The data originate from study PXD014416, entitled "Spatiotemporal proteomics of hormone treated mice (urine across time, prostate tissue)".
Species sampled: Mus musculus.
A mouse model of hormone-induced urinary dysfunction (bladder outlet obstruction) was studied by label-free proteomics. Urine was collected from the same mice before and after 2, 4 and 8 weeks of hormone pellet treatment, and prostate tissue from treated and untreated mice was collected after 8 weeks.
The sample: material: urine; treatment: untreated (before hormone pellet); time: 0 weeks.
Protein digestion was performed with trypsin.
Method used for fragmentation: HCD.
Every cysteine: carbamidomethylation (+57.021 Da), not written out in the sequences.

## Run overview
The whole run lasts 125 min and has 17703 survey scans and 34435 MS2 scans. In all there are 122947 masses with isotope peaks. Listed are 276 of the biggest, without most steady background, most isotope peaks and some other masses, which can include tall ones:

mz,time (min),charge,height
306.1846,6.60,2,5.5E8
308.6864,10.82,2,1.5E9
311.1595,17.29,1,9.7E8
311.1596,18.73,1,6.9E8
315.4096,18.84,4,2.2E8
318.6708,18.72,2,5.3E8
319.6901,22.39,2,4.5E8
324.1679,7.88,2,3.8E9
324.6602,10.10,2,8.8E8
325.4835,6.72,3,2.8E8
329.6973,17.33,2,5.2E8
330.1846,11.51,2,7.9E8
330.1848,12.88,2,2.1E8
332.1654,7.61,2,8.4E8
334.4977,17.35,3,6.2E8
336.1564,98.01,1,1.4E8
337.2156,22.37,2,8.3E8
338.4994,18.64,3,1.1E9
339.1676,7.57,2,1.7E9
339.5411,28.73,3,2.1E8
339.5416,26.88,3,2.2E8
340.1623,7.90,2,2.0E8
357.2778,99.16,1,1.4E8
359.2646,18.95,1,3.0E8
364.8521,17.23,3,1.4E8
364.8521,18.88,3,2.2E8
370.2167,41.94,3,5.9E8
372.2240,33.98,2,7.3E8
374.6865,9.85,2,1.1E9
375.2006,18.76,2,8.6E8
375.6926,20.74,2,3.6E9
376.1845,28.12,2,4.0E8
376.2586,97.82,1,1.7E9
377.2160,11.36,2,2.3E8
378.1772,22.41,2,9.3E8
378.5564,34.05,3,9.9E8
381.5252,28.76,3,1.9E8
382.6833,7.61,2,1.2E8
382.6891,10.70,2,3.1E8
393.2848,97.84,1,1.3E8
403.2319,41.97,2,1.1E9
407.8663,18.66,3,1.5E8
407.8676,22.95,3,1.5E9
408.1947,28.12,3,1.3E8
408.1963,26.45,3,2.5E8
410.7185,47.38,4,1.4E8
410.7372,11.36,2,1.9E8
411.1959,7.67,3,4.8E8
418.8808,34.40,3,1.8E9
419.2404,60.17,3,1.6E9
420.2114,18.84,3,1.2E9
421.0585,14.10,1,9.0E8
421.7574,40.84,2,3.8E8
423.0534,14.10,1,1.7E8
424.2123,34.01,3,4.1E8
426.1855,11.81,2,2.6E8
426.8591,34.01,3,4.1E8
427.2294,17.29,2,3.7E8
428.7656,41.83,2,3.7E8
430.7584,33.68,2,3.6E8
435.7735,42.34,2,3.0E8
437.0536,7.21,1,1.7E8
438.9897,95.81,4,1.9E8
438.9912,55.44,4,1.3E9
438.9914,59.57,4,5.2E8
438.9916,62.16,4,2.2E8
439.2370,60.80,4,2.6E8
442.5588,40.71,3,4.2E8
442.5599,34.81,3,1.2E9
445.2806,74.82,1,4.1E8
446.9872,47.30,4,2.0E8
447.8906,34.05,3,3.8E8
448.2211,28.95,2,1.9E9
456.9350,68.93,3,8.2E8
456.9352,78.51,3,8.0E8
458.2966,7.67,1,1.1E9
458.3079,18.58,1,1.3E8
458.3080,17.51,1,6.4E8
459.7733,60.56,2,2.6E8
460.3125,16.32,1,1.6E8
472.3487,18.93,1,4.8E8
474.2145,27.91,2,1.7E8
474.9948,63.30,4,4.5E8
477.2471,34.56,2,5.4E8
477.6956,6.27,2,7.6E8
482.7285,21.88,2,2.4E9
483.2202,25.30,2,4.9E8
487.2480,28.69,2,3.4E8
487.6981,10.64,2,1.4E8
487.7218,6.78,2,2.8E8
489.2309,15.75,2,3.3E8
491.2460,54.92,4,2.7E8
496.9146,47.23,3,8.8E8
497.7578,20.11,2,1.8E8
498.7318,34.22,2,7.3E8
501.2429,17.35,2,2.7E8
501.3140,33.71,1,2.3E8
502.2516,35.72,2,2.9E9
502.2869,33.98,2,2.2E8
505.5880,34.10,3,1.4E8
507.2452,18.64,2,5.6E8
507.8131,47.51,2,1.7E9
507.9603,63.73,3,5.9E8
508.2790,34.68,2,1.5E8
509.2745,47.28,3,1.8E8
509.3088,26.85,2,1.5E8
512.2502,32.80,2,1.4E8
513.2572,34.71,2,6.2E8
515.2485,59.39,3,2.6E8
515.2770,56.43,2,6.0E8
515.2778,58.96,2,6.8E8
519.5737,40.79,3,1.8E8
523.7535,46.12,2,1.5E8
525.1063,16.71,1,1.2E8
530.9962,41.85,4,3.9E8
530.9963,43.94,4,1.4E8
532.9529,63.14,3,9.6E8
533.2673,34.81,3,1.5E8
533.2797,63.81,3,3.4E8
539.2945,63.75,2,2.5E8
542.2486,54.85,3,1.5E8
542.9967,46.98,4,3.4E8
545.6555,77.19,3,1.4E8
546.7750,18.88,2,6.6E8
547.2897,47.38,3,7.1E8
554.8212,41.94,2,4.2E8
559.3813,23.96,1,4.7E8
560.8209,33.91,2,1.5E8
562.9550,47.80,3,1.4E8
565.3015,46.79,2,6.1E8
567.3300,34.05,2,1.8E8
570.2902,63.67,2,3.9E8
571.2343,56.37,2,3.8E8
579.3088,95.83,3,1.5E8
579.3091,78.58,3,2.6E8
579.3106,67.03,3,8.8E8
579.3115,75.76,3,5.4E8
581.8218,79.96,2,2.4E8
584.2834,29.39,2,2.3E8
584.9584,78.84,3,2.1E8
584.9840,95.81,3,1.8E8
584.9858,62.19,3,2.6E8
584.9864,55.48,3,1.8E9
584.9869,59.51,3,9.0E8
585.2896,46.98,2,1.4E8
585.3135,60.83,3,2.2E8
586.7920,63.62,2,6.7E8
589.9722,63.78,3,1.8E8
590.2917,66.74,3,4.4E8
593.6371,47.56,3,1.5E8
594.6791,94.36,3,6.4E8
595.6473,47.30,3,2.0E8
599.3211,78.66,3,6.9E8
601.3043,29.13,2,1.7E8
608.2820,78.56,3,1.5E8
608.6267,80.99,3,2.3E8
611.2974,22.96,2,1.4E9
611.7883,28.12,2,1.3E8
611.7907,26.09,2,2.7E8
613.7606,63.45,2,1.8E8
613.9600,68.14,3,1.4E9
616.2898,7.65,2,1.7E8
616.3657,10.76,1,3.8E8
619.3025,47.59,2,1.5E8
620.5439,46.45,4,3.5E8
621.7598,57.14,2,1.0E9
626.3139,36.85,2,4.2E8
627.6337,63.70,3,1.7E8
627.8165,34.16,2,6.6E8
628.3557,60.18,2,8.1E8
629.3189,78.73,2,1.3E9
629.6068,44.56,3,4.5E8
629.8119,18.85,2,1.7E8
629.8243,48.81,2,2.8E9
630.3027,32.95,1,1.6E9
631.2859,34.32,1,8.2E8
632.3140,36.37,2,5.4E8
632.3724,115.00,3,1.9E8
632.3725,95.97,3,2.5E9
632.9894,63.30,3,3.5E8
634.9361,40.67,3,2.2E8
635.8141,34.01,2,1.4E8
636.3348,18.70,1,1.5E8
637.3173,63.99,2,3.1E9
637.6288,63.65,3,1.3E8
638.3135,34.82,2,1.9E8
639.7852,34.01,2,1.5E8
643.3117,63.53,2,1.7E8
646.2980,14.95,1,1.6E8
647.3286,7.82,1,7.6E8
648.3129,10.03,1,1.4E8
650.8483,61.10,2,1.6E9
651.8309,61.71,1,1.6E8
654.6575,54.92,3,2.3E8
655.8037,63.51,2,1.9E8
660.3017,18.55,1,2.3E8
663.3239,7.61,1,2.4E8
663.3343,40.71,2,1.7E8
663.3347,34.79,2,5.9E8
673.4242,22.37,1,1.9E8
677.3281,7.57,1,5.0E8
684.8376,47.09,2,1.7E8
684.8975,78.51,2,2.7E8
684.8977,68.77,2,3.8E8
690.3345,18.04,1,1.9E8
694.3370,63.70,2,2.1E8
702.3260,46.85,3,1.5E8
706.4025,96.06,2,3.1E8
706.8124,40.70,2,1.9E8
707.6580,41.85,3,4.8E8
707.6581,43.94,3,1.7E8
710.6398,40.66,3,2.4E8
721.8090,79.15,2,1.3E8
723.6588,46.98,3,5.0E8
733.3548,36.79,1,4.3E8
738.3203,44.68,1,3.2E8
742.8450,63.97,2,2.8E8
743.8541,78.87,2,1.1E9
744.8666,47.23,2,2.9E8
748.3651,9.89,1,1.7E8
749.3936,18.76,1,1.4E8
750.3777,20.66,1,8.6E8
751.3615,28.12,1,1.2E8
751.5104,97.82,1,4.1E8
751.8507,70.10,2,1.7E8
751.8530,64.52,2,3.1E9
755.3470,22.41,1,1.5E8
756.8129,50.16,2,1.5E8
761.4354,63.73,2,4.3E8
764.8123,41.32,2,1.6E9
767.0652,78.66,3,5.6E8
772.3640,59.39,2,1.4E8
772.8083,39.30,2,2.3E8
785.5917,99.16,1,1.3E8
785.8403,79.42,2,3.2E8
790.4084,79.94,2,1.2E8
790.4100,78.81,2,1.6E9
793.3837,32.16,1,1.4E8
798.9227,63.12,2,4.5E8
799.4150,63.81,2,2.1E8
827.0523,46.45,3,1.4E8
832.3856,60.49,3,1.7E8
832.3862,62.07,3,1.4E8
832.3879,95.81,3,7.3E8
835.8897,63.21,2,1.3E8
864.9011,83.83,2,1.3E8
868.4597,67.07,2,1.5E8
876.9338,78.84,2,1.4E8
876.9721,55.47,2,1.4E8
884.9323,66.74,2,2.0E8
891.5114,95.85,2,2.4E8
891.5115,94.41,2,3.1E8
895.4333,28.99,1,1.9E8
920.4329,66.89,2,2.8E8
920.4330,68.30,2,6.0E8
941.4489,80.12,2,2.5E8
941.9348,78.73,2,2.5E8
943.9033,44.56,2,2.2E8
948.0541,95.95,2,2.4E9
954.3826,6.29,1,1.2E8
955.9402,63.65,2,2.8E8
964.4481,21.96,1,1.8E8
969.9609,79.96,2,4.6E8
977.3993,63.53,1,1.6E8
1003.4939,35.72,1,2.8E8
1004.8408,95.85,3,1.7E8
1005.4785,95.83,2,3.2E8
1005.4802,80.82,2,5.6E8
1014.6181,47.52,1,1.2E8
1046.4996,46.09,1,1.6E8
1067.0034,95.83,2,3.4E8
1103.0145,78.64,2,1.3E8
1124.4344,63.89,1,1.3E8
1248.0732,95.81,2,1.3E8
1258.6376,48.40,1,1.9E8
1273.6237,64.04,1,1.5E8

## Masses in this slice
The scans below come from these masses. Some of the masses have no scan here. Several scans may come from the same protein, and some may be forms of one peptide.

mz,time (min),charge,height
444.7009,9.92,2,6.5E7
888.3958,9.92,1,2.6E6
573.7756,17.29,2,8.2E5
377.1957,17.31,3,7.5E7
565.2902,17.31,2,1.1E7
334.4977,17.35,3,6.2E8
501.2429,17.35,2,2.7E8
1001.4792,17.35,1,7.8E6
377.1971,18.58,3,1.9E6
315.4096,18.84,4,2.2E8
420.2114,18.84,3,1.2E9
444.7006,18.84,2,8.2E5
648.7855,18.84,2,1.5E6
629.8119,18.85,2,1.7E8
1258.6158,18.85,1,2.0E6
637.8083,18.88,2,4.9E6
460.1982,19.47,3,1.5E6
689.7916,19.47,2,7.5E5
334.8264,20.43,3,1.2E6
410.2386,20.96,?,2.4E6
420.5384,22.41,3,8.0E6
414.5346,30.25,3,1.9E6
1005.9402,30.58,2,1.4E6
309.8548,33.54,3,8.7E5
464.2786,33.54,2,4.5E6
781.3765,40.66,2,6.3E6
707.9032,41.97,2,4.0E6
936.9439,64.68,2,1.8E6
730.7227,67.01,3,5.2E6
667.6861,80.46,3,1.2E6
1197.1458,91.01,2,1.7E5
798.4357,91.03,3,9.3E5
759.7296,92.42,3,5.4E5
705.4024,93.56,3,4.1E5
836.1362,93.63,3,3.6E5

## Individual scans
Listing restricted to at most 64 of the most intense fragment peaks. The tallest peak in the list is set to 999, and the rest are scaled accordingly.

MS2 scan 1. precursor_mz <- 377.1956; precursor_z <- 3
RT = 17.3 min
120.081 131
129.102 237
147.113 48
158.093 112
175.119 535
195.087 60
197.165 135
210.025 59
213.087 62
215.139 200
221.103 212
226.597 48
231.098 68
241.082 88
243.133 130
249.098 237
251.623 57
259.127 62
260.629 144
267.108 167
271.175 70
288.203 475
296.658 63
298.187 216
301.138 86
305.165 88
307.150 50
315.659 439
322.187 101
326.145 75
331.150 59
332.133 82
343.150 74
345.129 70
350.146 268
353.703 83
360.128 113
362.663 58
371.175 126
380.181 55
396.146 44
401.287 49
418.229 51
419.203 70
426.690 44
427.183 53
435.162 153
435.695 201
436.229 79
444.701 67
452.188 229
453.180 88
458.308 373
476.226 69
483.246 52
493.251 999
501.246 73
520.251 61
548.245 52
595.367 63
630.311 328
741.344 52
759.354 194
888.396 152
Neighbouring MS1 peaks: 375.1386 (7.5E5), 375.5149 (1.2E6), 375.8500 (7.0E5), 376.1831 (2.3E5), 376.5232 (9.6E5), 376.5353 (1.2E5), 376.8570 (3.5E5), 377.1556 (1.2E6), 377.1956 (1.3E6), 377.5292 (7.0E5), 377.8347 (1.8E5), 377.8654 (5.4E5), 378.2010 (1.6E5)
Labelled peaks:
  175.119 y1
  322.187 y2
  436.229 y3
  493.251 y4
  630.311 y5
  315.659 y5 2+
  759.354 y6
  380.181 y6 2+
  888.396 y7
  444.701 y7 2+
  501.246 y8 2+
  158.093 y1-NH3
  419.203 y3-NH3
  476.226 y4-NH3
  741.344 y6-H2O
  371.175 y6-H2O 2+
  435.695 y7-H2O 2+
  483.246 b4-NH3
  195.087 int(HG)
  215.139 int(IE-CO)
  243.133 int(IE)
  249.098 int(EH-H2O)
  267.108 int(EH)
  120.081 immonium F
First choice: KIEEHGNFR
Confidence in the match: firm
Source protein: Major urinary protein 17 (Mup17, B5X0G2)

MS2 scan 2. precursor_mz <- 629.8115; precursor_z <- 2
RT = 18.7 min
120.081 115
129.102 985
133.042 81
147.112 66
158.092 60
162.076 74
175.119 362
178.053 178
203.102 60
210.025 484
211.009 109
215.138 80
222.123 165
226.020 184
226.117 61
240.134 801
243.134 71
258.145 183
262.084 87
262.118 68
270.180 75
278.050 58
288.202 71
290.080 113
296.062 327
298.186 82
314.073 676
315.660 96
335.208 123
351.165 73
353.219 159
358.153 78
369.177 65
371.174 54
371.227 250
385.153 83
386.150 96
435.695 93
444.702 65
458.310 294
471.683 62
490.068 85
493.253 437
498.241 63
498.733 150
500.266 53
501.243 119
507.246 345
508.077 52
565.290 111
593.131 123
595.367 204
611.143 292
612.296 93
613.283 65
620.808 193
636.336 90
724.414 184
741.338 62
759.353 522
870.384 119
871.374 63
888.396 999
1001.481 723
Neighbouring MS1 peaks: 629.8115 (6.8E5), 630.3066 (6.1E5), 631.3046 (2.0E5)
Relative to scan 1, the neutral mass is about 129.04 Da heavier. Shared peaks include that scan's y1, y4, y5 2+, y6, y7, y7 2+ and y8 2+.
Labelled peaks:
  175.119 y1
  493.253 y4
  315.660 y5 2+
  759.353 y6
  888.396 y7
  444.702 y7 2+
  1001.481 y8
  501.243 y8 2+
  565.290 y9 2+
  258.145 b2
  371.227 b3
  500.266 b4
  158.092 y1-NH3
  613.283 y5-NH3
  741.338 y6-H2O
  371.174 y6-H2O 2+
  870.384 y7-H2O
  871.374 y7-NH3
  435.695 y7-H2O 2+
  240.134 b2-H2O
  353.219 b3-H2O
  620.808 p-H2O 2+
  215.138 int(IE-CO)
  243.134 int(IE)
  262.118 int(NF)
  120.081 immonium F
First choice: EKIEEHGNFR
Confidence in the match: firm
Source protein: Major urinary protein 17 (Mup17, B5X0G2)

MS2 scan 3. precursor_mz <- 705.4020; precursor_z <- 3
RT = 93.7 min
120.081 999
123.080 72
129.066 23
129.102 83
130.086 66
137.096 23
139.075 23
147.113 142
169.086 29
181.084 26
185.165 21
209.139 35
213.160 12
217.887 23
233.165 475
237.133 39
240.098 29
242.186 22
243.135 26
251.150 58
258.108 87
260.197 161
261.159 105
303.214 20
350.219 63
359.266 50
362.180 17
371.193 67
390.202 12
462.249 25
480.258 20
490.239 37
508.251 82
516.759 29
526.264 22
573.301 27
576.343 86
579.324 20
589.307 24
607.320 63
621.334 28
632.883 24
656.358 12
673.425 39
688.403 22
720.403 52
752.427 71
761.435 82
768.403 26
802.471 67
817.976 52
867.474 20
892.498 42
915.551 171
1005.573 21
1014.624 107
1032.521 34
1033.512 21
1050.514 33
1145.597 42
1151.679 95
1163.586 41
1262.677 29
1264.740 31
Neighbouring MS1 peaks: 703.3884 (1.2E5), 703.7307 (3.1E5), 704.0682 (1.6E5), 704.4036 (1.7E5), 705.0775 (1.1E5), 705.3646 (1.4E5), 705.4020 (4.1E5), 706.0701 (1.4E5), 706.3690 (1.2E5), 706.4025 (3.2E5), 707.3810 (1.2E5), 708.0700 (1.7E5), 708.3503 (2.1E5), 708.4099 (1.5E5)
Labelled peaks:
  258.108 b2
  371.193 b3
  508.251 b4
  607.320 b5
  720.403 b6
  1050.514 b9
  1262.677 b11
  752.427 b13 2+
  240.098 b2-H2O
  490.239 b4-H2O
  589.307 b5-H2O
  1032.521 b9-H2O
  516.759 b9-H2O 2+
  1145.597 b10-H2O
  573.301 b10-H2O 2+
  480.258 a4
  579.324 a5
First choice: EQIHVLENSLVLKVHTVR
Confidence in the match: good
Source protein: Major urinary protein 17 (Mup17, B5X0G2)

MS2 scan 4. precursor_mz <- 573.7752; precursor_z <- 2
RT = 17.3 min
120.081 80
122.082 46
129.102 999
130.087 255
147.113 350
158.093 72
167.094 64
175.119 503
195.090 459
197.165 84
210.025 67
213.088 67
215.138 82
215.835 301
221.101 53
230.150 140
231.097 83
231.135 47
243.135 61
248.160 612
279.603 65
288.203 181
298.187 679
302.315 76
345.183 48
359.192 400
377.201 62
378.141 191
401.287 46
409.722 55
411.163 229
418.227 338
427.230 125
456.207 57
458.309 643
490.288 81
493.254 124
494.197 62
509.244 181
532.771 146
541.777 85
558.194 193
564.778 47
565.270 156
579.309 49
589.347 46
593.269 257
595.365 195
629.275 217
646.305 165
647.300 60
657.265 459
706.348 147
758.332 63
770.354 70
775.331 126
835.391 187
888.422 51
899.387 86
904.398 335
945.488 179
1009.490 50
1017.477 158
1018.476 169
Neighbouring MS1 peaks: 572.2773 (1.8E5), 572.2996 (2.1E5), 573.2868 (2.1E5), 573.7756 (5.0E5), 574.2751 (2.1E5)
Labelled peaks:
  147.113 y1
  248.160 y2
  377.201 y3
  490.288 y4
  589.347 y5
  1009.490 y9
  195.090 b2
  411.163 b4
  558.194 b5
  279.603 b5 2+
  657.265 b6
  770.354 b7
  899.387 b8
  129.102 y1-H2O
  130.087 y1-NH3
  230.150 y2-H2O
  231.135 y2-NH3
  359.192 y3-H2O
  945.488 y9-CH4SO
  494.197 b5-CH4SO
  593.269 b6-CH4SO
  706.348 b7-CH4SO
  835.391 b8-CH4SO
  167.094 a2
  629.275 a6
  541.777 p-CH4SO 2+
  564.778 p-H2O 2+
  565.270 p-NH3 2+
First choice: HGTDM(ox)VIETK
Confidence in the match: firm
Source protein: Mucin-2 (Fcgbpl1, E9PVG8)

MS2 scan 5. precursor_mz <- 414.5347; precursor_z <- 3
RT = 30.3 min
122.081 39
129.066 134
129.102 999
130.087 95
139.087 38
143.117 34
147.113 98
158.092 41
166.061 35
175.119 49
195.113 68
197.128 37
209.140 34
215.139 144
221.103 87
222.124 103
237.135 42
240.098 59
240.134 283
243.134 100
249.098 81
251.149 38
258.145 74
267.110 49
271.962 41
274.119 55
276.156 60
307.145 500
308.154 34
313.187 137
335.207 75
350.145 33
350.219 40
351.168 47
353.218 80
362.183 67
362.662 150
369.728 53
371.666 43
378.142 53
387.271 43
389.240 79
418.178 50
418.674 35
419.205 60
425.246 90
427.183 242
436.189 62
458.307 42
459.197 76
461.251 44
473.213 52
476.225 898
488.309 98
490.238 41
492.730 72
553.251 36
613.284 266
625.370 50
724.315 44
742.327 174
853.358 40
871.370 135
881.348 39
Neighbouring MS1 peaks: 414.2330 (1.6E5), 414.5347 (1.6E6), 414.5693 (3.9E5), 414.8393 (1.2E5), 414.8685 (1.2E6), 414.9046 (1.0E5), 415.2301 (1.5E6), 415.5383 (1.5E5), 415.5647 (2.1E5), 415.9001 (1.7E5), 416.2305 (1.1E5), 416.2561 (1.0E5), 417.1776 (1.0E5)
Compared with scan 2, the neutral mass is about 17.03 Da lighter. The peaks in common include that scan's b2 and y1. Shifted by that mass, divided by the ion's charge: scan 2's y4 to 476.225, y5 2+ to 307.145, y6 to 742.327, y7 to 871.370, y7 2+ to 436.189.
Labelled peaks:
  175.119 y1
  419.205 y3
  476.225 y4
  613.284 y5
  307.145 y5 2+
  742.327 y6
  371.666 y6 2+
  871.370 y7
  436.189 y7 2+
  492.730 y8 2+
  258.145 b2
  158.092 y1-NH3
  459.197 y4-NH3
  724.315 y6-H2O
  362.662 y6-H2O 2+
  853.358 y7-H2O
  427.183 y7-H2O 2+
  240.134 b2-H2O
  353.218 b3-H2O
  215.139 int(IE-CO)
  243.134 int(IE)
  249.098 int(EH-H2O)
  267.110 int(EH)
First choice: EKIEEHGN(-nh3)FR
Confidence in the match: fair
Source protein: Major urinary protein 17 (Mup17, B5X0G2), if the peptide is right

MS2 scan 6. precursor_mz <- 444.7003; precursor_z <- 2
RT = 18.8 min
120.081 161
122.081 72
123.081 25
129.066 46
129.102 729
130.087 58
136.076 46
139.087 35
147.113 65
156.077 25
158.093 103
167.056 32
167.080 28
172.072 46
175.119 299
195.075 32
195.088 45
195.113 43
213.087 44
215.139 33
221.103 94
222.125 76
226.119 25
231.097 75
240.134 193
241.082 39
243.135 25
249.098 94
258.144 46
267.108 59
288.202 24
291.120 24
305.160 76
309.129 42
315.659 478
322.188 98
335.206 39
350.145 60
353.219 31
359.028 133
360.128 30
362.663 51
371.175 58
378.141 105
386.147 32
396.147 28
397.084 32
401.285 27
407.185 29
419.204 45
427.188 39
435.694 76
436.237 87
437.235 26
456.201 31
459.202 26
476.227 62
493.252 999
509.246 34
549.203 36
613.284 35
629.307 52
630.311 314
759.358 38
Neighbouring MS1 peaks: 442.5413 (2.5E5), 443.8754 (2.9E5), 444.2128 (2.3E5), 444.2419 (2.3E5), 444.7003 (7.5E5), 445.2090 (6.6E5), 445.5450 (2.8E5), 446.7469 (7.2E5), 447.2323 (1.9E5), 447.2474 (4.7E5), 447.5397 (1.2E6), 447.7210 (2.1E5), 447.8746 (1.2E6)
Relative to scan 1, the neutral mass is about 241.18 Da lighter. Recurring here: that scan's y1, y2, y4, y5, y5 2+ and y6.
Labelled peaks:
  175.119 y1
  322.188 y2
  493.252 y4
  630.311 y5
  315.659 y5 2+
  759.358 y6
  396.147 b3
  158.093 y1-NH3
  305.160 y2-NH3
  419.204 y3-NH3
  476.227 y4-NH3
  613.284 y5-NH3
  371.175 y6-H2O 2+
  241.082 b2-H2O
  378.141 b3-H2O
  549.203 b5-H2O
  231.097 a2
  435.694 p-H2O 2+
  172.072 int(GN)
  195.088 int(HG)
  249.098 int(EH-H2O)
  267.108 int(EH)
  309.129 int(HGN)
  456.201 int(HGNF)
  120.081 immonium F
First choice: EEHGNFR
Confidence in the match: firm
Source protein: Major urinary protein 17 (Mup17, B5X0G2)

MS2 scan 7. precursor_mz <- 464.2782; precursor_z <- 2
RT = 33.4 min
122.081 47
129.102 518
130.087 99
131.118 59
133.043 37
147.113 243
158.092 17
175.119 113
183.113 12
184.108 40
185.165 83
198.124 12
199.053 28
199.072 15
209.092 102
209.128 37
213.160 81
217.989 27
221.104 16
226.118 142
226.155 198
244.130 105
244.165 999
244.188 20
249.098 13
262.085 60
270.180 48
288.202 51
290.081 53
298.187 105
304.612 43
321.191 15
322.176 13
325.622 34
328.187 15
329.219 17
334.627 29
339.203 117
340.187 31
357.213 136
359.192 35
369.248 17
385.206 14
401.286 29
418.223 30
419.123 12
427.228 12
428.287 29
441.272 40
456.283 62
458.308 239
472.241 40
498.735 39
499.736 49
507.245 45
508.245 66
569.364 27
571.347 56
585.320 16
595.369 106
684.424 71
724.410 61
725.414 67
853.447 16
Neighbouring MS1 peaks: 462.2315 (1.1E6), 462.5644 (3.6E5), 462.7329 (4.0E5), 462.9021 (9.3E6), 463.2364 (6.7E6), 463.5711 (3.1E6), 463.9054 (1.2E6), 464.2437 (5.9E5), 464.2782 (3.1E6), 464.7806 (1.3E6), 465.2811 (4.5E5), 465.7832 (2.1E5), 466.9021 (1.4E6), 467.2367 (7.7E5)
Labelled peaks:
  147.113 y1
  244.165 y2
  359.192 y3
  571.347 y5
  684.424 y6
  244.130 b2
  357.213 b3
  456.283 b4
  569.364 b5
  129.102 y1-H2O
  130.087 y1-NH3
  226.155 y2-H2O
  226.118 b2-H2O
  339.203 b3-H2O
  340.187 b3-NH3
  329.219 a3
  428.287 a4
  185.165 int(LV-CO)
  213.160 int(LV)
  328.187 int(VLD)
  441.272 int(LVLD)
First choice: DKLVLDPK
Confidence in the match: firm
Source protein: Osteopontin (Spp1, P10923)

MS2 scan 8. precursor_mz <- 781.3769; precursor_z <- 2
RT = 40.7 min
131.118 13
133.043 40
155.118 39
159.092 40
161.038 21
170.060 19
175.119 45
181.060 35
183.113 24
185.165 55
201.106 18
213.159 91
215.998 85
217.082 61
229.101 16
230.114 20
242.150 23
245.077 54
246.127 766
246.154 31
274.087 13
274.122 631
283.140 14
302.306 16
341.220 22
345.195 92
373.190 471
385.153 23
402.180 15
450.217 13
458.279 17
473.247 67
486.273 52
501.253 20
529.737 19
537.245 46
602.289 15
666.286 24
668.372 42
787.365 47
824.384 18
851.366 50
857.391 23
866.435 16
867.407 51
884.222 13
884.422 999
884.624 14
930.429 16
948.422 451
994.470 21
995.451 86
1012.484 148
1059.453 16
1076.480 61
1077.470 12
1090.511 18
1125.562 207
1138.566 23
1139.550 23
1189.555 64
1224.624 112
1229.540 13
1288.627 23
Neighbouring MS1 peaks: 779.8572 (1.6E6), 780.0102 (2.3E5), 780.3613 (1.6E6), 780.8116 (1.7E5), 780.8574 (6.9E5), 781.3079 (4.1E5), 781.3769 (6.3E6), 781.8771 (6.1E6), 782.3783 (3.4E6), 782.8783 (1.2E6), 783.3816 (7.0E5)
Labelled peaks:
  175.119 y1
  246.154 y2
  450.217 y4
  537.245 y5
  666.286 y6
  851.366 y8
  948.422 y9
  1076.480 y10
  1189.555 y11
  1288.627 y12
  274.122 b2
  373.190 b3
  486.273 b4
  473.247 y5-CH4SO
  602.289 y6-CH4SO
  787.365 y8-CH4SO
  884.422 y9-CH4SO
  1012.484 y10-CH4SO
  1059.453 y10-NH3
  529.737 y10-H2O 2+
  1125.562 y11-CH4SO
  1224.624 y12-CH4SO
  133.043 a1
  246.127 a2
  345.195 a3
  458.279 a4
  185.165 int(IV-CO)
  213.159 int(IV)
  217.082 int(ES)
  242.150 int(LQ)
  283.140 int(QPG)
  341.220 int(VLQ)
First choice: CIVLQPGQESGM(ox)AR
Confidence in the match: firm
Source protein: Isoform 3 of Interferon alpha/beta receptor 2 (Ifnar2, O35664-3)

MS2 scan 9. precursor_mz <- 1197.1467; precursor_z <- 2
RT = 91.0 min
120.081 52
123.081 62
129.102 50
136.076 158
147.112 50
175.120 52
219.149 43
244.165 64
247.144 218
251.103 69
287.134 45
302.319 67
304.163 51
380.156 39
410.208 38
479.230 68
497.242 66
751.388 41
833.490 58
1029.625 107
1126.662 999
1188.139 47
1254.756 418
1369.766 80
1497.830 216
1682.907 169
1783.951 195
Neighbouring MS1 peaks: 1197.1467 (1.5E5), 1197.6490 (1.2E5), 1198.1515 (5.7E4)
Labelled peaks:
  175.120 y1
  304.163 y2
  833.490 y7
  1029.625 y9
  1126.662 y10
  1254.756 y11
  1369.766 y12
  1497.830 y14
  1682.907 y16
  1783.951 y17
  247.144 b2
  410.208 b3
  497.242 b4
  287.134 y2-NH3
  479.230 b4-H2O
  219.149 a2
  1188.139 p-H2O 2+
  251.103 int(YS)
  120.081 immonium F
  136.076 immonium Y
First choice: VFYSITGQGADKPPVGVFIIER
Confidence in the match: firm
Source protein: Cadherin-1 (Cdh1, P09803)

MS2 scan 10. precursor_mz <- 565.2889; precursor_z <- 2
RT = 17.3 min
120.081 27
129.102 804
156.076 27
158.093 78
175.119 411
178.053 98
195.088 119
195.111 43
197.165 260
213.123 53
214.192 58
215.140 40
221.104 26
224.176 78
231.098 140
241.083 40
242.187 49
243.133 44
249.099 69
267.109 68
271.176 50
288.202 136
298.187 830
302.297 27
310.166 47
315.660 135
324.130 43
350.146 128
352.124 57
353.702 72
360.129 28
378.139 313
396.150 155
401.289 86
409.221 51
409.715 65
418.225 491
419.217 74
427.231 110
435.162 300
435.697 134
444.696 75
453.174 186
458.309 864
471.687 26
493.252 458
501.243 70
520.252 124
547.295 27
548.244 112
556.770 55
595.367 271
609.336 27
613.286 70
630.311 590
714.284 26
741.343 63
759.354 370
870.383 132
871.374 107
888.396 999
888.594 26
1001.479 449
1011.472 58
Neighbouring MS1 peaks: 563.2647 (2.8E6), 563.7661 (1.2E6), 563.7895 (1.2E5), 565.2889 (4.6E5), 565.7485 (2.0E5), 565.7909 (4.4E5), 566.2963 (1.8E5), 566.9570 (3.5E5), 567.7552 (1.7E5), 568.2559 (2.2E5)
Same neutral mass as scan 1, in a different charge state and at about the same time. Shared peaks include that scan's y1, y4, y5, y5 2+, y6, y7 and y8 2+.
Labelled peaks:
  175.119 y1
  493.252 y4
  630.311 y5
  315.660 y5 2+
  759.354 y6
  888.396 y7
  1001.479 y8
  501.243 y8 2+
  242.187 b2
  158.093 y1-NH3
  613.286 y5-NH3
  741.343 y6-H2O
  870.383 y7-H2O
  871.374 y7-NH3
  435.697 y7-H2O 2+
  224.176 b2-H2O
  310.166 b5-H2O 2+
  214.192 a2
  195.088 int(HG)
  215.140 int(IE-CO)
  243.133 int(IE)
  249.099 int(EH-H2O)
  267.109 int(EH)
  324.130 int(EHG)
  378.139 int(EEH-H2O)
  396.150 int(EEH)
  453.174 int(EEHG)
  120.081 immonium F
First choice: KIEEHGNFR
Confidence in the match: firm
Source protein: Major urinary protein 17 (Mup17, B5X0G2)

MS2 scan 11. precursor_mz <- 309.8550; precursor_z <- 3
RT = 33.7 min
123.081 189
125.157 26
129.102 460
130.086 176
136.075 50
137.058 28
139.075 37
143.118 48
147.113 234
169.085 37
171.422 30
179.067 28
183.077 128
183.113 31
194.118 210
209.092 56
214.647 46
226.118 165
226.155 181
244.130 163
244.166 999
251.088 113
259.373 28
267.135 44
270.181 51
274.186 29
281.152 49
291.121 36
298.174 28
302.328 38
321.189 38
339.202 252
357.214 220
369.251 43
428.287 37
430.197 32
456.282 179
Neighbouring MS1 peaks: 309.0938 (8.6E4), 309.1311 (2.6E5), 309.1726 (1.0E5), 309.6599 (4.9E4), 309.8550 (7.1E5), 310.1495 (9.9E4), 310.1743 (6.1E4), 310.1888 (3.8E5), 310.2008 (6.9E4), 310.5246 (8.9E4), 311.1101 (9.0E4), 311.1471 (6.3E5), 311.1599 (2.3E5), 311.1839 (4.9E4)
The same neutral mass as scan 7, in a different charge state and at about the same time. Recurring here: scan 7's b2, b3, b4, y1 and y2.
Labelled peaks:
  147.113 y1
  244.166 y2
  244.130 b2
  357.214 b3
  456.282 b4
  129.102 y1-H2O
  130.086 y1-NH3
  226.155 y2-H2O
  226.118 b2-H2O
  339.202 b3-H2O
  428.287 a4
First choice: DKLVLDPK
Confidence in the match: good
Source protein: Osteopontin (Spp1, P10923)

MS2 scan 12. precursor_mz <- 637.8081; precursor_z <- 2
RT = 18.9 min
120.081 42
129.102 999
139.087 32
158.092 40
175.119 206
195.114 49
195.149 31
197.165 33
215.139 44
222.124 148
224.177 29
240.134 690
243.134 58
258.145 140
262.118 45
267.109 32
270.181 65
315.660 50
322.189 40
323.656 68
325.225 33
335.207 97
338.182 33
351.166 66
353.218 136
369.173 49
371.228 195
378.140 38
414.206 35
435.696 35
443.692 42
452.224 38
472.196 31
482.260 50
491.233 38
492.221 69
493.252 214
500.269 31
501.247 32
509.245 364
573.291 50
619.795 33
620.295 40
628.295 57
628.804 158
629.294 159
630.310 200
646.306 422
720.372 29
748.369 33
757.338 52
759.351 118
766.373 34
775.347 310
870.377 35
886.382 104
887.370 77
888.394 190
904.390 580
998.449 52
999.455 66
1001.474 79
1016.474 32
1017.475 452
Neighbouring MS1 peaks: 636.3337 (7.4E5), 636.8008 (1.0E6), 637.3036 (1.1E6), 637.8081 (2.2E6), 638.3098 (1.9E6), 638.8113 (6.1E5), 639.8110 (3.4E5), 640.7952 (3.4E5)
Labelled peaks: no assignments
First choice: no reliable match

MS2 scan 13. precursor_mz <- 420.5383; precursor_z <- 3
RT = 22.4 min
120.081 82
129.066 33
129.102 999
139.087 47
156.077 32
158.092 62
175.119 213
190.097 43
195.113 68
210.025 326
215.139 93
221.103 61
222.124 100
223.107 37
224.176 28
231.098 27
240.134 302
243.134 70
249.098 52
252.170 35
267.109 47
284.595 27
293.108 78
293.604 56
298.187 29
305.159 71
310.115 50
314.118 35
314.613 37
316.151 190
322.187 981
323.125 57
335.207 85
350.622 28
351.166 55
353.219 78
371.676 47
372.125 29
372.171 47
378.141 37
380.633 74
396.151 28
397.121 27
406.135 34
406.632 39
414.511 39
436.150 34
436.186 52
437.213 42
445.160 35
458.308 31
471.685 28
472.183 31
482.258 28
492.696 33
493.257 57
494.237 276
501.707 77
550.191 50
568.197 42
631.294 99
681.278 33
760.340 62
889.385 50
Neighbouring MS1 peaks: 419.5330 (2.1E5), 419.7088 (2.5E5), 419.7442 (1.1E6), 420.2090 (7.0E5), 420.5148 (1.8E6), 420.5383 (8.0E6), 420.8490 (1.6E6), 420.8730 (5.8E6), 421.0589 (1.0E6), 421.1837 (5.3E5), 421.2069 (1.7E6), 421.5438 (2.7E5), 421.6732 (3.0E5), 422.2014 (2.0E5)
Against scan 2, the neutral mass is about 0.98 Da heavier. The peaks in common include that scan's y1. Moved by the same mass, divided by the ion's charge: scan 2's y4 to 494.237, y5 2+ to 316.151, y6 to 760.340, y7 to 889.385.
Labelled peaks:
  175.119 y1
  322.187 y2
  437.213 y3
  494.237 y4
  631.294 y5
  316.151 y5 2+
  760.340 y6
  889.385 y7
  158.092 y1-NH3
  305.159 y2-NH3
  436.186 y7-H2O 2+
  240.134 b2-H2O
  353.219 b3-H2O
  482.258 b4-H2O
  215.139 int(IE-CO)
  243.134 int(IE)
  249.098 int(EH-H2O)
  267.109 int(EH)
  310.115 int(HGN(deam))
  378.141 int(EEH-H2O)
  396.151 int(EEH)
  120.081 immonium F
First choice: EKIEEHGN(deam)FR
Confidence in the match: firm
Source protein: Major urinary protein 17 (Mup17, B5X0G2)

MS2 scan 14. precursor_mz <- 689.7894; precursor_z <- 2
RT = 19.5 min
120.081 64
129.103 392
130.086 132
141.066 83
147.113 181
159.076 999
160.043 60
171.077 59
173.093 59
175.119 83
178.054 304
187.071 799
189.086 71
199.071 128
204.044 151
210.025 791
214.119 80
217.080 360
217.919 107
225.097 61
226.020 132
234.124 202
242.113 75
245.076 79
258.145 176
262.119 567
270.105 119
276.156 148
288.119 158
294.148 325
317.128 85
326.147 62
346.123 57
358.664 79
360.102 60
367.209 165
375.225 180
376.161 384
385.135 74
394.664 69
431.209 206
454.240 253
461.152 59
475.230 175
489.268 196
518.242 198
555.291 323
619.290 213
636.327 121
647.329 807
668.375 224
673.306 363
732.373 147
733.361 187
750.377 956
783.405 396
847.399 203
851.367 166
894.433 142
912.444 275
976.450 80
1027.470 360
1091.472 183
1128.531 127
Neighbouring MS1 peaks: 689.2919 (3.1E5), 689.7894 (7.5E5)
Labelled peaks:
  147.113 y1
  294.148 y2
  431.209 y3
  518.242 y4
  619.290 y5
  732.373 y6
  847.399 y7
  976.450 y8
  1091.472 y9
  187.071 b2
  288.119 b3
  129.103 y1-H2O
  130.086 y1-NH3
  367.209 y3-CH4SO
  454.240 y4-CH4SO
  555.291 y5-CH4SO
  668.375 y6-CH4SO
  783.405 y7-CH4SO
  912.444 y8-CH4SO
  1027.470 y9-CH4SO
  270.105 b3-H2O
  385.135 b4-H2O
  159.076 a2
  326.147 int(TSH)
  346.123 int(TDE)
  360.102 int(DED)
  461.152 int(TDED)
First choice: DATDEDLTSHM(ox)K
Confidence in the match: firm
Source protein: Osteopontin (Spp1, P10923)

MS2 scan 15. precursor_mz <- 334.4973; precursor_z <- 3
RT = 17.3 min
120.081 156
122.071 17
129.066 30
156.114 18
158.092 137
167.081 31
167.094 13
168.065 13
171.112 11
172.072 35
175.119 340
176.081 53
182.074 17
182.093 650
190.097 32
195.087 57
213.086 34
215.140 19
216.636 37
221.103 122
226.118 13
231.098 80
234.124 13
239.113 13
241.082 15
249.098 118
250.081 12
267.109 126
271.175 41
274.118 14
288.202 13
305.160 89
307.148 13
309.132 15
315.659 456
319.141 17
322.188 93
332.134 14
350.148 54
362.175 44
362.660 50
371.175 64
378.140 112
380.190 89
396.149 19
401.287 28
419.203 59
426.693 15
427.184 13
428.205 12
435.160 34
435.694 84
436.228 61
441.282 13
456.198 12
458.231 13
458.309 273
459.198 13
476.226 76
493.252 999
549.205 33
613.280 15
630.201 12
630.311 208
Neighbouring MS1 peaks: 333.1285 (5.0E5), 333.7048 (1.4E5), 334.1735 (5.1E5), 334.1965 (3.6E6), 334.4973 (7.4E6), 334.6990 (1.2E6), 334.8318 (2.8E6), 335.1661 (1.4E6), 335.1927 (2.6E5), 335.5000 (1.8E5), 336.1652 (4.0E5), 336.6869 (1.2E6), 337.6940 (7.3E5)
Against scan 6, this peptide measures about 113.08 Da heavier. The peaks in common include that scan's y1, y2, y4, y5 and y5 2+.
Labelled peaks:
  175.119 y1
  322.188 y2
  436.228 y3
  493.252 y4
  630.311 y5
  315.659 y5 2+
  158.092 y1-NH3
  305.160 y2-NH3
  419.203 y3-NH3
  476.226 y4-NH3
  613.280 y5-NH3
  307.148 y5-NH3 2+
  371.175 y6-H2O 2+
  435.694 y7-H2O 2+
  215.140 a2
  167.094 int(HG-CO)
  172.072 int(GN)
  195.087 int(HG)
  239.113 int(EH-CO)
  249.098 int(EH-H2O)
  267.109 int(EH)
  309.132 int(HGN)
  319.141 int(GNF)
  378.140 int(EEH-H2O)
  396.149 int(EEH)
  456.198 int(HGNF)
  120.081 immonium F
First choice: IEEHGNFR
Confidence in the match: firm
Source protein: Major urinary protein 17 (Mup17, B5X0G2)

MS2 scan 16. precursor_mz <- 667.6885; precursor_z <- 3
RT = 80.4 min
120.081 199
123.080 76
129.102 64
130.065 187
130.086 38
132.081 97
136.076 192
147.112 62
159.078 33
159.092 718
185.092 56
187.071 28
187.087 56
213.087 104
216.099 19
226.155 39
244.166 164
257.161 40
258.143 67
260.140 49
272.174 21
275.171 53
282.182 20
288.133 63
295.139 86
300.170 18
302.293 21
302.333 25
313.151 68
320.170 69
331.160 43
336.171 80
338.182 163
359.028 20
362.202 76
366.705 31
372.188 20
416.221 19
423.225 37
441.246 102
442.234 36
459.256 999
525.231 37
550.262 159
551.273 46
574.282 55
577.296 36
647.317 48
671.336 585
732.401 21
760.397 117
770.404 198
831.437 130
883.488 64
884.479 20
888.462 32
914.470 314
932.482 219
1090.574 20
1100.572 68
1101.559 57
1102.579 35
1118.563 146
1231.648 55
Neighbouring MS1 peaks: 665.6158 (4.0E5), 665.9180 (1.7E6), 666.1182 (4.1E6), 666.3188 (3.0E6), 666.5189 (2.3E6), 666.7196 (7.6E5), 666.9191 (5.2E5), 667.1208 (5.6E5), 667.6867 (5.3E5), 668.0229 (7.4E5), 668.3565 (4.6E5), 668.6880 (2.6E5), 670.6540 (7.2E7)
Labelled peaks:
  147.112 y1
  275.171 y2
  362.202 y3
  459.256 y4
  574.282 y5
  671.336 y6
  336.171 y6 2+
  770.404 y7
  883.488 y8
  338.182 b3
  550.262 b5
  647.317 b6
  760.397 b7
  831.437 b8
  416.221 b8 2+
  932.482 b9
  1118.563 b10
  1231.648 b11
  129.102 y1-H2O
  130.086 y1-NH3
  257.161 y2-H2O
  258.143 y2-NH3
  441.246 y4-H2O
  442.234 y4-NH3
  577.296 y10-NH3 2+
  320.170 b3-H2O
  914.470 b9-H2O
  732.401 a7
  1090.574 a10
  185.092 int(PS)
  213.087 int(PD)
  216.099 int(SQ)
  260.140 int(TW-CO)
  272.174 int(WL-CO)
  282.182 int(PIA)
  288.133 int(TW)
  295.139 int(PSQ-H2O)
  300.170 int(WL)
  313.151 int(PSQ)
  423.225 int(PDPI)
  525.231 int(PDPSQ)
  159.092 immonium W
First choice: SLHPDPIATWLVPDPSQK
Confidence in the match: firm
Source protein: Osteopontin (Spp1, P10923)

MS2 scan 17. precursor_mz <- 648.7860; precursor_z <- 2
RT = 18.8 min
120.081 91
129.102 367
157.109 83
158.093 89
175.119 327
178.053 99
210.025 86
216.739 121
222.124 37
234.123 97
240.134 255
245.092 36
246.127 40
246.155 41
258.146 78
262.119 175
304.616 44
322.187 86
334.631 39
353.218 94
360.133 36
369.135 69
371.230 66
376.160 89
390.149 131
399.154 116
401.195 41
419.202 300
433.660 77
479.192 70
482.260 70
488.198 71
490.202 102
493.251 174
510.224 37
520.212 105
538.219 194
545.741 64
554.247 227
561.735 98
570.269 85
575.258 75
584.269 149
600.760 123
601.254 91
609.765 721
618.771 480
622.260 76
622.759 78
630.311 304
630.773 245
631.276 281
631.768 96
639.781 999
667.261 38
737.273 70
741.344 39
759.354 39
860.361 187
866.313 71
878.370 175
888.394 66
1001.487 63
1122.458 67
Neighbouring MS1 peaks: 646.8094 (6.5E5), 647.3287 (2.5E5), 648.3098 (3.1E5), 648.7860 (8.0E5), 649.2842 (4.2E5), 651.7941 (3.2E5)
Relative to scan 2, this peptide measures about 37.95 Da heavier. Recurring here: scan 2's y1, y4, y6, y7 and y8. Moved by the same mass: scan 2's b4 to 538.219.
Labelled peaks:
  175.119 y1
  322.187 y2
  493.251 y4
  630.311 y5
  759.354 y6
  888.394 y7
  1001.487 y8
  538.219 b4
  667.261 b5
  488.198 b8 2+
  1122.458 b9
  561.735 b9 2+
  157.109 y1-H2O
  158.093 y1-NH3
  419.202 y3-NH3
  741.344 y6-H2O
  520.212 b4-H2O
  479.192 b8-H2O 2+
  510.224 a4
  639.781 p-H2O 2+
  353.218 int(KIE-H2O)
  371.230 int(KIE)
  120.081 immonium F
First choice: EKIEEHGNFR, carrying a calcium ion in place of two protons (+37.947 Da) at an undetermined site
Confidence in the match: tentative
Other possibilities: KEIEEHGNFR, carrying a calcium ion in place of two protons (+37.947 Da) at an undetermined site - speculative
Two adjacent residues could be the other way round.
Source protein: Major urinary protein 17 (Mup17, B5X0G2), if the peptide is right

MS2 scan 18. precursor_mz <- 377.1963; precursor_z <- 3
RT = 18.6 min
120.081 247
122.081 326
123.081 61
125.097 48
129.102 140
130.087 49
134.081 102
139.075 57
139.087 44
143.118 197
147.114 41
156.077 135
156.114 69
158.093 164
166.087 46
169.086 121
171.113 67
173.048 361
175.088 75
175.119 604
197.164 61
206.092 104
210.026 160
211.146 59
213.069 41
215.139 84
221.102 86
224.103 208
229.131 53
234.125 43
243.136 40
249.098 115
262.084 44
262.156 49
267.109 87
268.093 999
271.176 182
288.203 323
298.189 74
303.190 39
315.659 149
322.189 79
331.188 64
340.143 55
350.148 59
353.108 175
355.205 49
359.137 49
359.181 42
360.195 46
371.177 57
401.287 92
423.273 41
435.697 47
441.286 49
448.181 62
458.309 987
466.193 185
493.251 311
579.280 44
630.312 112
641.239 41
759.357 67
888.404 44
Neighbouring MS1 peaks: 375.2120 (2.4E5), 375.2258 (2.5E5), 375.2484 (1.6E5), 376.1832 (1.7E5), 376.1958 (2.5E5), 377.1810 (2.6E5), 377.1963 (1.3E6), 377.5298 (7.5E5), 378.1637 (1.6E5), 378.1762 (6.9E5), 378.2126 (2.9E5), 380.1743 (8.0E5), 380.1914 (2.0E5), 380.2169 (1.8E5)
The same precursor as scan 1. Shared peaks include scan 1's y1, y2, y4, y5, y5 2+, y6 and y7.
Labelled peaks:
  175.119 y1
  322.189 y2
  493.251 y4
  630.312 y5
  315.659 y5 2+
  759.357 y6
  888.404 y7
  158.093 y1-NH3
  371.177 y6-H2O 2+
  435.697 y7-H2O 2+
  120.081 immonium F
First choice: KIEEHGNFR
Confidence in the match: firm
Source protein: Major urinary protein 17 (Mup17, B5X0G2)

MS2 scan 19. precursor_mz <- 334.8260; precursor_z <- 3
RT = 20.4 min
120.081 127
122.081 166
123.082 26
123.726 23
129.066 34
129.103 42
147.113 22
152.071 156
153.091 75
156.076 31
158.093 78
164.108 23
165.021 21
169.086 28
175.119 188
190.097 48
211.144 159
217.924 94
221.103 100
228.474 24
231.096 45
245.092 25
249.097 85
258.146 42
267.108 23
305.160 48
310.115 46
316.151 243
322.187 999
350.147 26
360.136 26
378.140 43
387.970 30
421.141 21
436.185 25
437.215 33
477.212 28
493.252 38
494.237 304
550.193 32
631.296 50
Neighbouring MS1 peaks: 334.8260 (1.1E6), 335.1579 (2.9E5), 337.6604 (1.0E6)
Against scan 15, this peptide measures about 0.99 Da heavier. Shared peaks include that scan's y1 and y2. Shifted by that mass, divided by the ion's charge: scan 15's y3 to 437.215, y4 to 494.237, y5 to 631.296, y5 2+ to 316.151.
Labelled peaks:
  175.119 y1
  322.187 y2
  437.215 y3
  494.237 y4
  631.296 y5
  316.151 y5 2+
  158.093 y1-NH3
  305.160 y2-NH3
  477.212 y4-NH3
  436.185 y7-H2O 2+
  249.097 int(EH-H2O)
  267.108 int(EH)
  310.115 int(HGN(deam))
  120.081 immonium F
First choice: IEEHGN(deam)FR
Confidence in the match: firm
Source protein: Major urinary protein 17 (Mup17, B5X0G2)

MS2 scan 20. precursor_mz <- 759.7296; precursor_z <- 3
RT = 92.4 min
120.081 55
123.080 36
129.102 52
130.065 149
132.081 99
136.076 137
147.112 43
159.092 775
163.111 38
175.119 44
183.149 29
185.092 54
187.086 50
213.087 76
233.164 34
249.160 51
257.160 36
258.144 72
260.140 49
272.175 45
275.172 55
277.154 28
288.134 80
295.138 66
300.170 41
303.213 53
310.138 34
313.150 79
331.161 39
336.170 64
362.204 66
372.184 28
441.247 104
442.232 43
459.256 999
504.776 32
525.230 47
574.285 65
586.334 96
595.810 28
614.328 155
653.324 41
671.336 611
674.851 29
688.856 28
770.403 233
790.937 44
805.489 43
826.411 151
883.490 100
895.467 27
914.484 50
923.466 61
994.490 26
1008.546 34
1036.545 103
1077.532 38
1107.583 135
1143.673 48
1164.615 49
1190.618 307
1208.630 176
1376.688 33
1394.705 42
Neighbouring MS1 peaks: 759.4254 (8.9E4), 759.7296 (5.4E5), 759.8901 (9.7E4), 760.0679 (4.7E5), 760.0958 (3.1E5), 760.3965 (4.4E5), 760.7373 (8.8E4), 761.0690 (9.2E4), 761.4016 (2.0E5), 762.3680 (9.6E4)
Compared with scan 16, the neutral mass is about 276.12 Da heavier. Recurring here: scan 16's y2, y3, y4, y5, y6, y6 2+, y7 and y8. Moved by the same mass: scan 16's b8 to 1107.583 (b10 here), b9 to 1208.630 (b11 here), b10 to 1394.705 (b12 here).
Labelled peaks:
  147.112 y1
  275.172 y2
  362.204 y3
  459.256 y4
  574.285 y5
  671.336 y6
  336.170 y6 2+
  770.403 y7
  883.490 y8
  277.154 b2
  614.328 b5
  826.411 b7
  923.466 b8
  1036.545 b9
  1107.583 b10
  1208.630 b11
  1394.705 b12
  129.102 y1-H2O
  257.160 y2-H2O
  258.144 y2-NH3
  441.247 y4-H2O
  442.232 y4-NH3
  653.324 y6-H2O
  1190.618 b11-H2O
  595.810 b11-H2O 2+
  1376.688 b12-H2O
  688.856 b12-H2O 2+
  249.160 a2
  586.334 a5
  895.467 a8
  1008.546 a9
  185.092 int(PS)
  213.087 int(PD)
  260.140 int(TW-CO)
  272.175 int(WL-CO)
  288.134 int(TW)
  295.138 int(PSQ-H2O)
  300.170 int(WL)
  310.138 int(PDP)
  313.150 int(PSQ)
  525.230 int(PDPSQ)
  136.076 immonium Y
  159.092 immonium W
First choice: LYSLHPDPIATWLVPDPSQK
Confidence in the match: good
Source protein: Osteopontin (Spp1, P10923)

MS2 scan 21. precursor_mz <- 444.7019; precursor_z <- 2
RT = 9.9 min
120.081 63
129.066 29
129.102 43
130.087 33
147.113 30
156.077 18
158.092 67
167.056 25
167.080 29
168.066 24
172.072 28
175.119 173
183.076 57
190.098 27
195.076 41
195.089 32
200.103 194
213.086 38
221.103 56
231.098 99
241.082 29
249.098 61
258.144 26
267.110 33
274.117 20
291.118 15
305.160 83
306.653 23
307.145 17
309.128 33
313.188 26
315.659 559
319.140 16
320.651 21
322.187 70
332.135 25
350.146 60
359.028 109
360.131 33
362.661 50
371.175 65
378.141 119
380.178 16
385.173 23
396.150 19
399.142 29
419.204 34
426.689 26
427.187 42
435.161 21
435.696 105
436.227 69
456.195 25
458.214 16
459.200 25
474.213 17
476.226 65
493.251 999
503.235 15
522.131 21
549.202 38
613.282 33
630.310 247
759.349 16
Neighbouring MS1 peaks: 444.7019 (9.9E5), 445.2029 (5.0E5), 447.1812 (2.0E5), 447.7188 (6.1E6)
Same precursor as scan 6, but 9 min earlier. Shared peaks include scan 6's b3, y1, y2, y4, y5, y5 2+ and y6.
Labelled peaks:
  175.119 y1
  322.187 y2
  436.227 y3
  493.251 y4
  630.310 y5
  315.659 y5 2+
  759.349 y6
  380.178 y6 2+
  396.150 b3
  158.092 y1-NH3
  305.160 y2-NH3
  419.204 y3-NH3
  476.226 y4-NH3
  613.282 y5-NH3
  307.145 y5-NH3 2+
  371.175 y6-H2O 2+
  241.082 b2-H2O
  378.141 b3-H2O
  435.161 b4-H2O
  549.202 b5-H2O
  231.098 a2
  435.696 p-H2O 2+
  172.072 int(GN)
  195.089 int(HG)
  249.098 int(EH-H2O)
  267.110 int(EH)
  309.128 int(HGN)
  319.140 int(GNF)
  456.195 int(HGNF)
  120.081 immonium F
First choice: EEHGNFR
Confidence in the match: firm
Source protein: Major urinary protein 17 (Mup17, B5X0G2)

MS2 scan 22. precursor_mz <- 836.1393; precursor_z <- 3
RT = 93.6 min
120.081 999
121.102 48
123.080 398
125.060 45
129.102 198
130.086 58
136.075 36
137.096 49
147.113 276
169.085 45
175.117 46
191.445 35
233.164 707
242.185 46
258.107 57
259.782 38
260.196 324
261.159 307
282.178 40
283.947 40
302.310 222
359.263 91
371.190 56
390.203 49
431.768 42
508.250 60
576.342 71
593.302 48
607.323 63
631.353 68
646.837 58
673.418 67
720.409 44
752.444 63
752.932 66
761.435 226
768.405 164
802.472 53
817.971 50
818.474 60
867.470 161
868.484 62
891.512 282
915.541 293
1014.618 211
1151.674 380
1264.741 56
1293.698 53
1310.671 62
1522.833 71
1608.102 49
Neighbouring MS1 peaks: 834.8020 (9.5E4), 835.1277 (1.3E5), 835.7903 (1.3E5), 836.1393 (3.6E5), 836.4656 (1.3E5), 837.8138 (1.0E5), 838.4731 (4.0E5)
Labelled peaks:
  147.113 y1
  260.196 y2
  359.263 y3
  673.418 y6
  802.472 y7
  915.541 y8
  1014.618 y9
  1151.674 y10
  576.342 y10 2+
  1264.741 y11
  761.435 y13 2+
  817.971 y14 2+
  891.512 y15 2+
  129.102 y1-H2O
  130.086 y1-NH3
  242.185 y2-H2O
  752.932 y13-NH3 2+
  233.164 int(LF-CO)
  258.107 int(EQ)
  261.159 int(LF)
  371.190 int(LEQ)
  390.203 int(FLE)
  508.250 int(EQIH)
  120.081 immonium F
  818.474 y14 2+ 13C
First choice: HGNFRLFLEQIHVLENSLVLK
Confidence in the match: firm
Source protein: Major urinary protein 17 (Mup17, B5X0G2)

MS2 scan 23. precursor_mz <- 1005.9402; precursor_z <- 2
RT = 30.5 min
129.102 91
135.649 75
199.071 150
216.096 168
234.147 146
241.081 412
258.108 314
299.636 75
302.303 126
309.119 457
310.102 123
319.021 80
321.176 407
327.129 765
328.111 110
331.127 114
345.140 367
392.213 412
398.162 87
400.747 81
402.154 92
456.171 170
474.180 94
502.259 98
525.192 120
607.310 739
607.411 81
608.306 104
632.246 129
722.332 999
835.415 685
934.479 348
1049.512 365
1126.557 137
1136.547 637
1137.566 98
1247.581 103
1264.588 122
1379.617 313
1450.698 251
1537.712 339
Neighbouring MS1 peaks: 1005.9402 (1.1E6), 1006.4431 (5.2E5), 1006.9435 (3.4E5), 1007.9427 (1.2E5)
Labelled peaks:
  234.147 y2
  321.176 y3
  392.213 y4
  607.310 y6
  722.332 y7
  835.415 y8
  934.479 y9
  1049.512 y10
  1136.547 y11
  1264.588 y12
  1379.617 y13
  1537.712 y15
  345.140 b3
  474.180 b4
  632.246 b6
  129.102 y1-H2O
  502.259 y5-H2O
  1247.581 y12-NH3
  199.071 b2-H2O
  327.129 b3-H2O
  328.111 b3-NH3
  456.171 b4-H2O
  216.096 int(SQ)
  258.108 int(QE)
  331.127 int(DQS)
First choice: ESQESADQSDVIDSQASSK
Confidence in the match: firm
Source protein: Osteopontin (Spp1, P10923)

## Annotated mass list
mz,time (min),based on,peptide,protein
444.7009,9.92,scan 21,EEHGNFR,Mup17
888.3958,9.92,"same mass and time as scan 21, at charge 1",EEHGNFR,Mup17
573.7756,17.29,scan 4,HGTDM(ox)VIETK,Fcgbpl1
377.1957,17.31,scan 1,KIEEHGNFR,Mup17
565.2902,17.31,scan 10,KIEEHGNFR,Mup17
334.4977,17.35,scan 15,IEEHGNFR,Mup17
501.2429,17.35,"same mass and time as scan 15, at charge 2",IEEHGNFR,Mup17
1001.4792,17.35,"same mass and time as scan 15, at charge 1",IEEHGNFR,Mup17
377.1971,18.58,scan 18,KIEEHGNFR,Mup17
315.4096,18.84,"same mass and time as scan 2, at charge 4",EKIEEHGNFR,Mup17
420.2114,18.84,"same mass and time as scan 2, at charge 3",EKIEEHGNFR,Mup17
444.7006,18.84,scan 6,EEHGNFR,Mup17
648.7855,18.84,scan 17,"EKIEEHGNFR and a calcium ion in place of two protons (+37.947 Da), position not fixed by the fragments (uncertain)","Mup17, if the peptide is right"
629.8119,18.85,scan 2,EKIEEHGNFR,Mup17
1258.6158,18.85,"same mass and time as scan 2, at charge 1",EKIEEHGNFR,Mup17
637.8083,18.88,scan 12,unknown,-
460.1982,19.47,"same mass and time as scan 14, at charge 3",DATDEDLTSHM(ox)K,Spp1
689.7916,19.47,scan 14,DATDEDLTSHM(ox)K,Spp1
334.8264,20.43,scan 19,IEEHGN(deam)FR,Mup17
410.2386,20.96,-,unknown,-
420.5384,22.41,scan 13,EKIEEHGN(deam)FR,Mup17
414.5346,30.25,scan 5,EKIEEHGN(-nh3)FR (uncertain),"Mup17, if the peptide is right"
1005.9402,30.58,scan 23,ESQESADQSDVIDSQASSK,Spp1
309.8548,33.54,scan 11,DKLVLDPK,Spp1
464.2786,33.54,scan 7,DKLVLDPK,Spp1
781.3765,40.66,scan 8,CIVLQPGQESGM(ox)AR,Ifnar2
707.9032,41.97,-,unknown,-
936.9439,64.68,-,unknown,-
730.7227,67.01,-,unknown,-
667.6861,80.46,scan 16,SLHPDPIATWLVPDPSQK,Spp1
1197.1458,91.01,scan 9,VFYSITGQGADKPPVGVFIIER,Cdh1
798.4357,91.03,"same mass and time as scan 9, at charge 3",VFYSITGQGADKPPVGVFIIER,Cdh1
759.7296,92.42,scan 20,LYSLHPDPIATWLVPDPSQK,Spp1
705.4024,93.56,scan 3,EQIHVLENSLVLKVHTVR,Mup17
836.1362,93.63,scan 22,HGNFRLFLEQIHVLENSLVLK,Mup17

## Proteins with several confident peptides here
- Scans 1, 2, 3, 6, 10, 13, 15, 18, 19, 21 and 22: 6 peptides of Major urinary protein 17 (Mup17, B5X0G2). These scans cover residues 48-78 of its 180 residues. Scans 5 and 17 may belong here too.
- Scans 7, 11, 14, 16, 20 and 23: 5 peptides of Osteopontin (Spp1, P10923). These scans cover residues 31-50, 168-179, 230-248 and 263-270 of its 294 residues.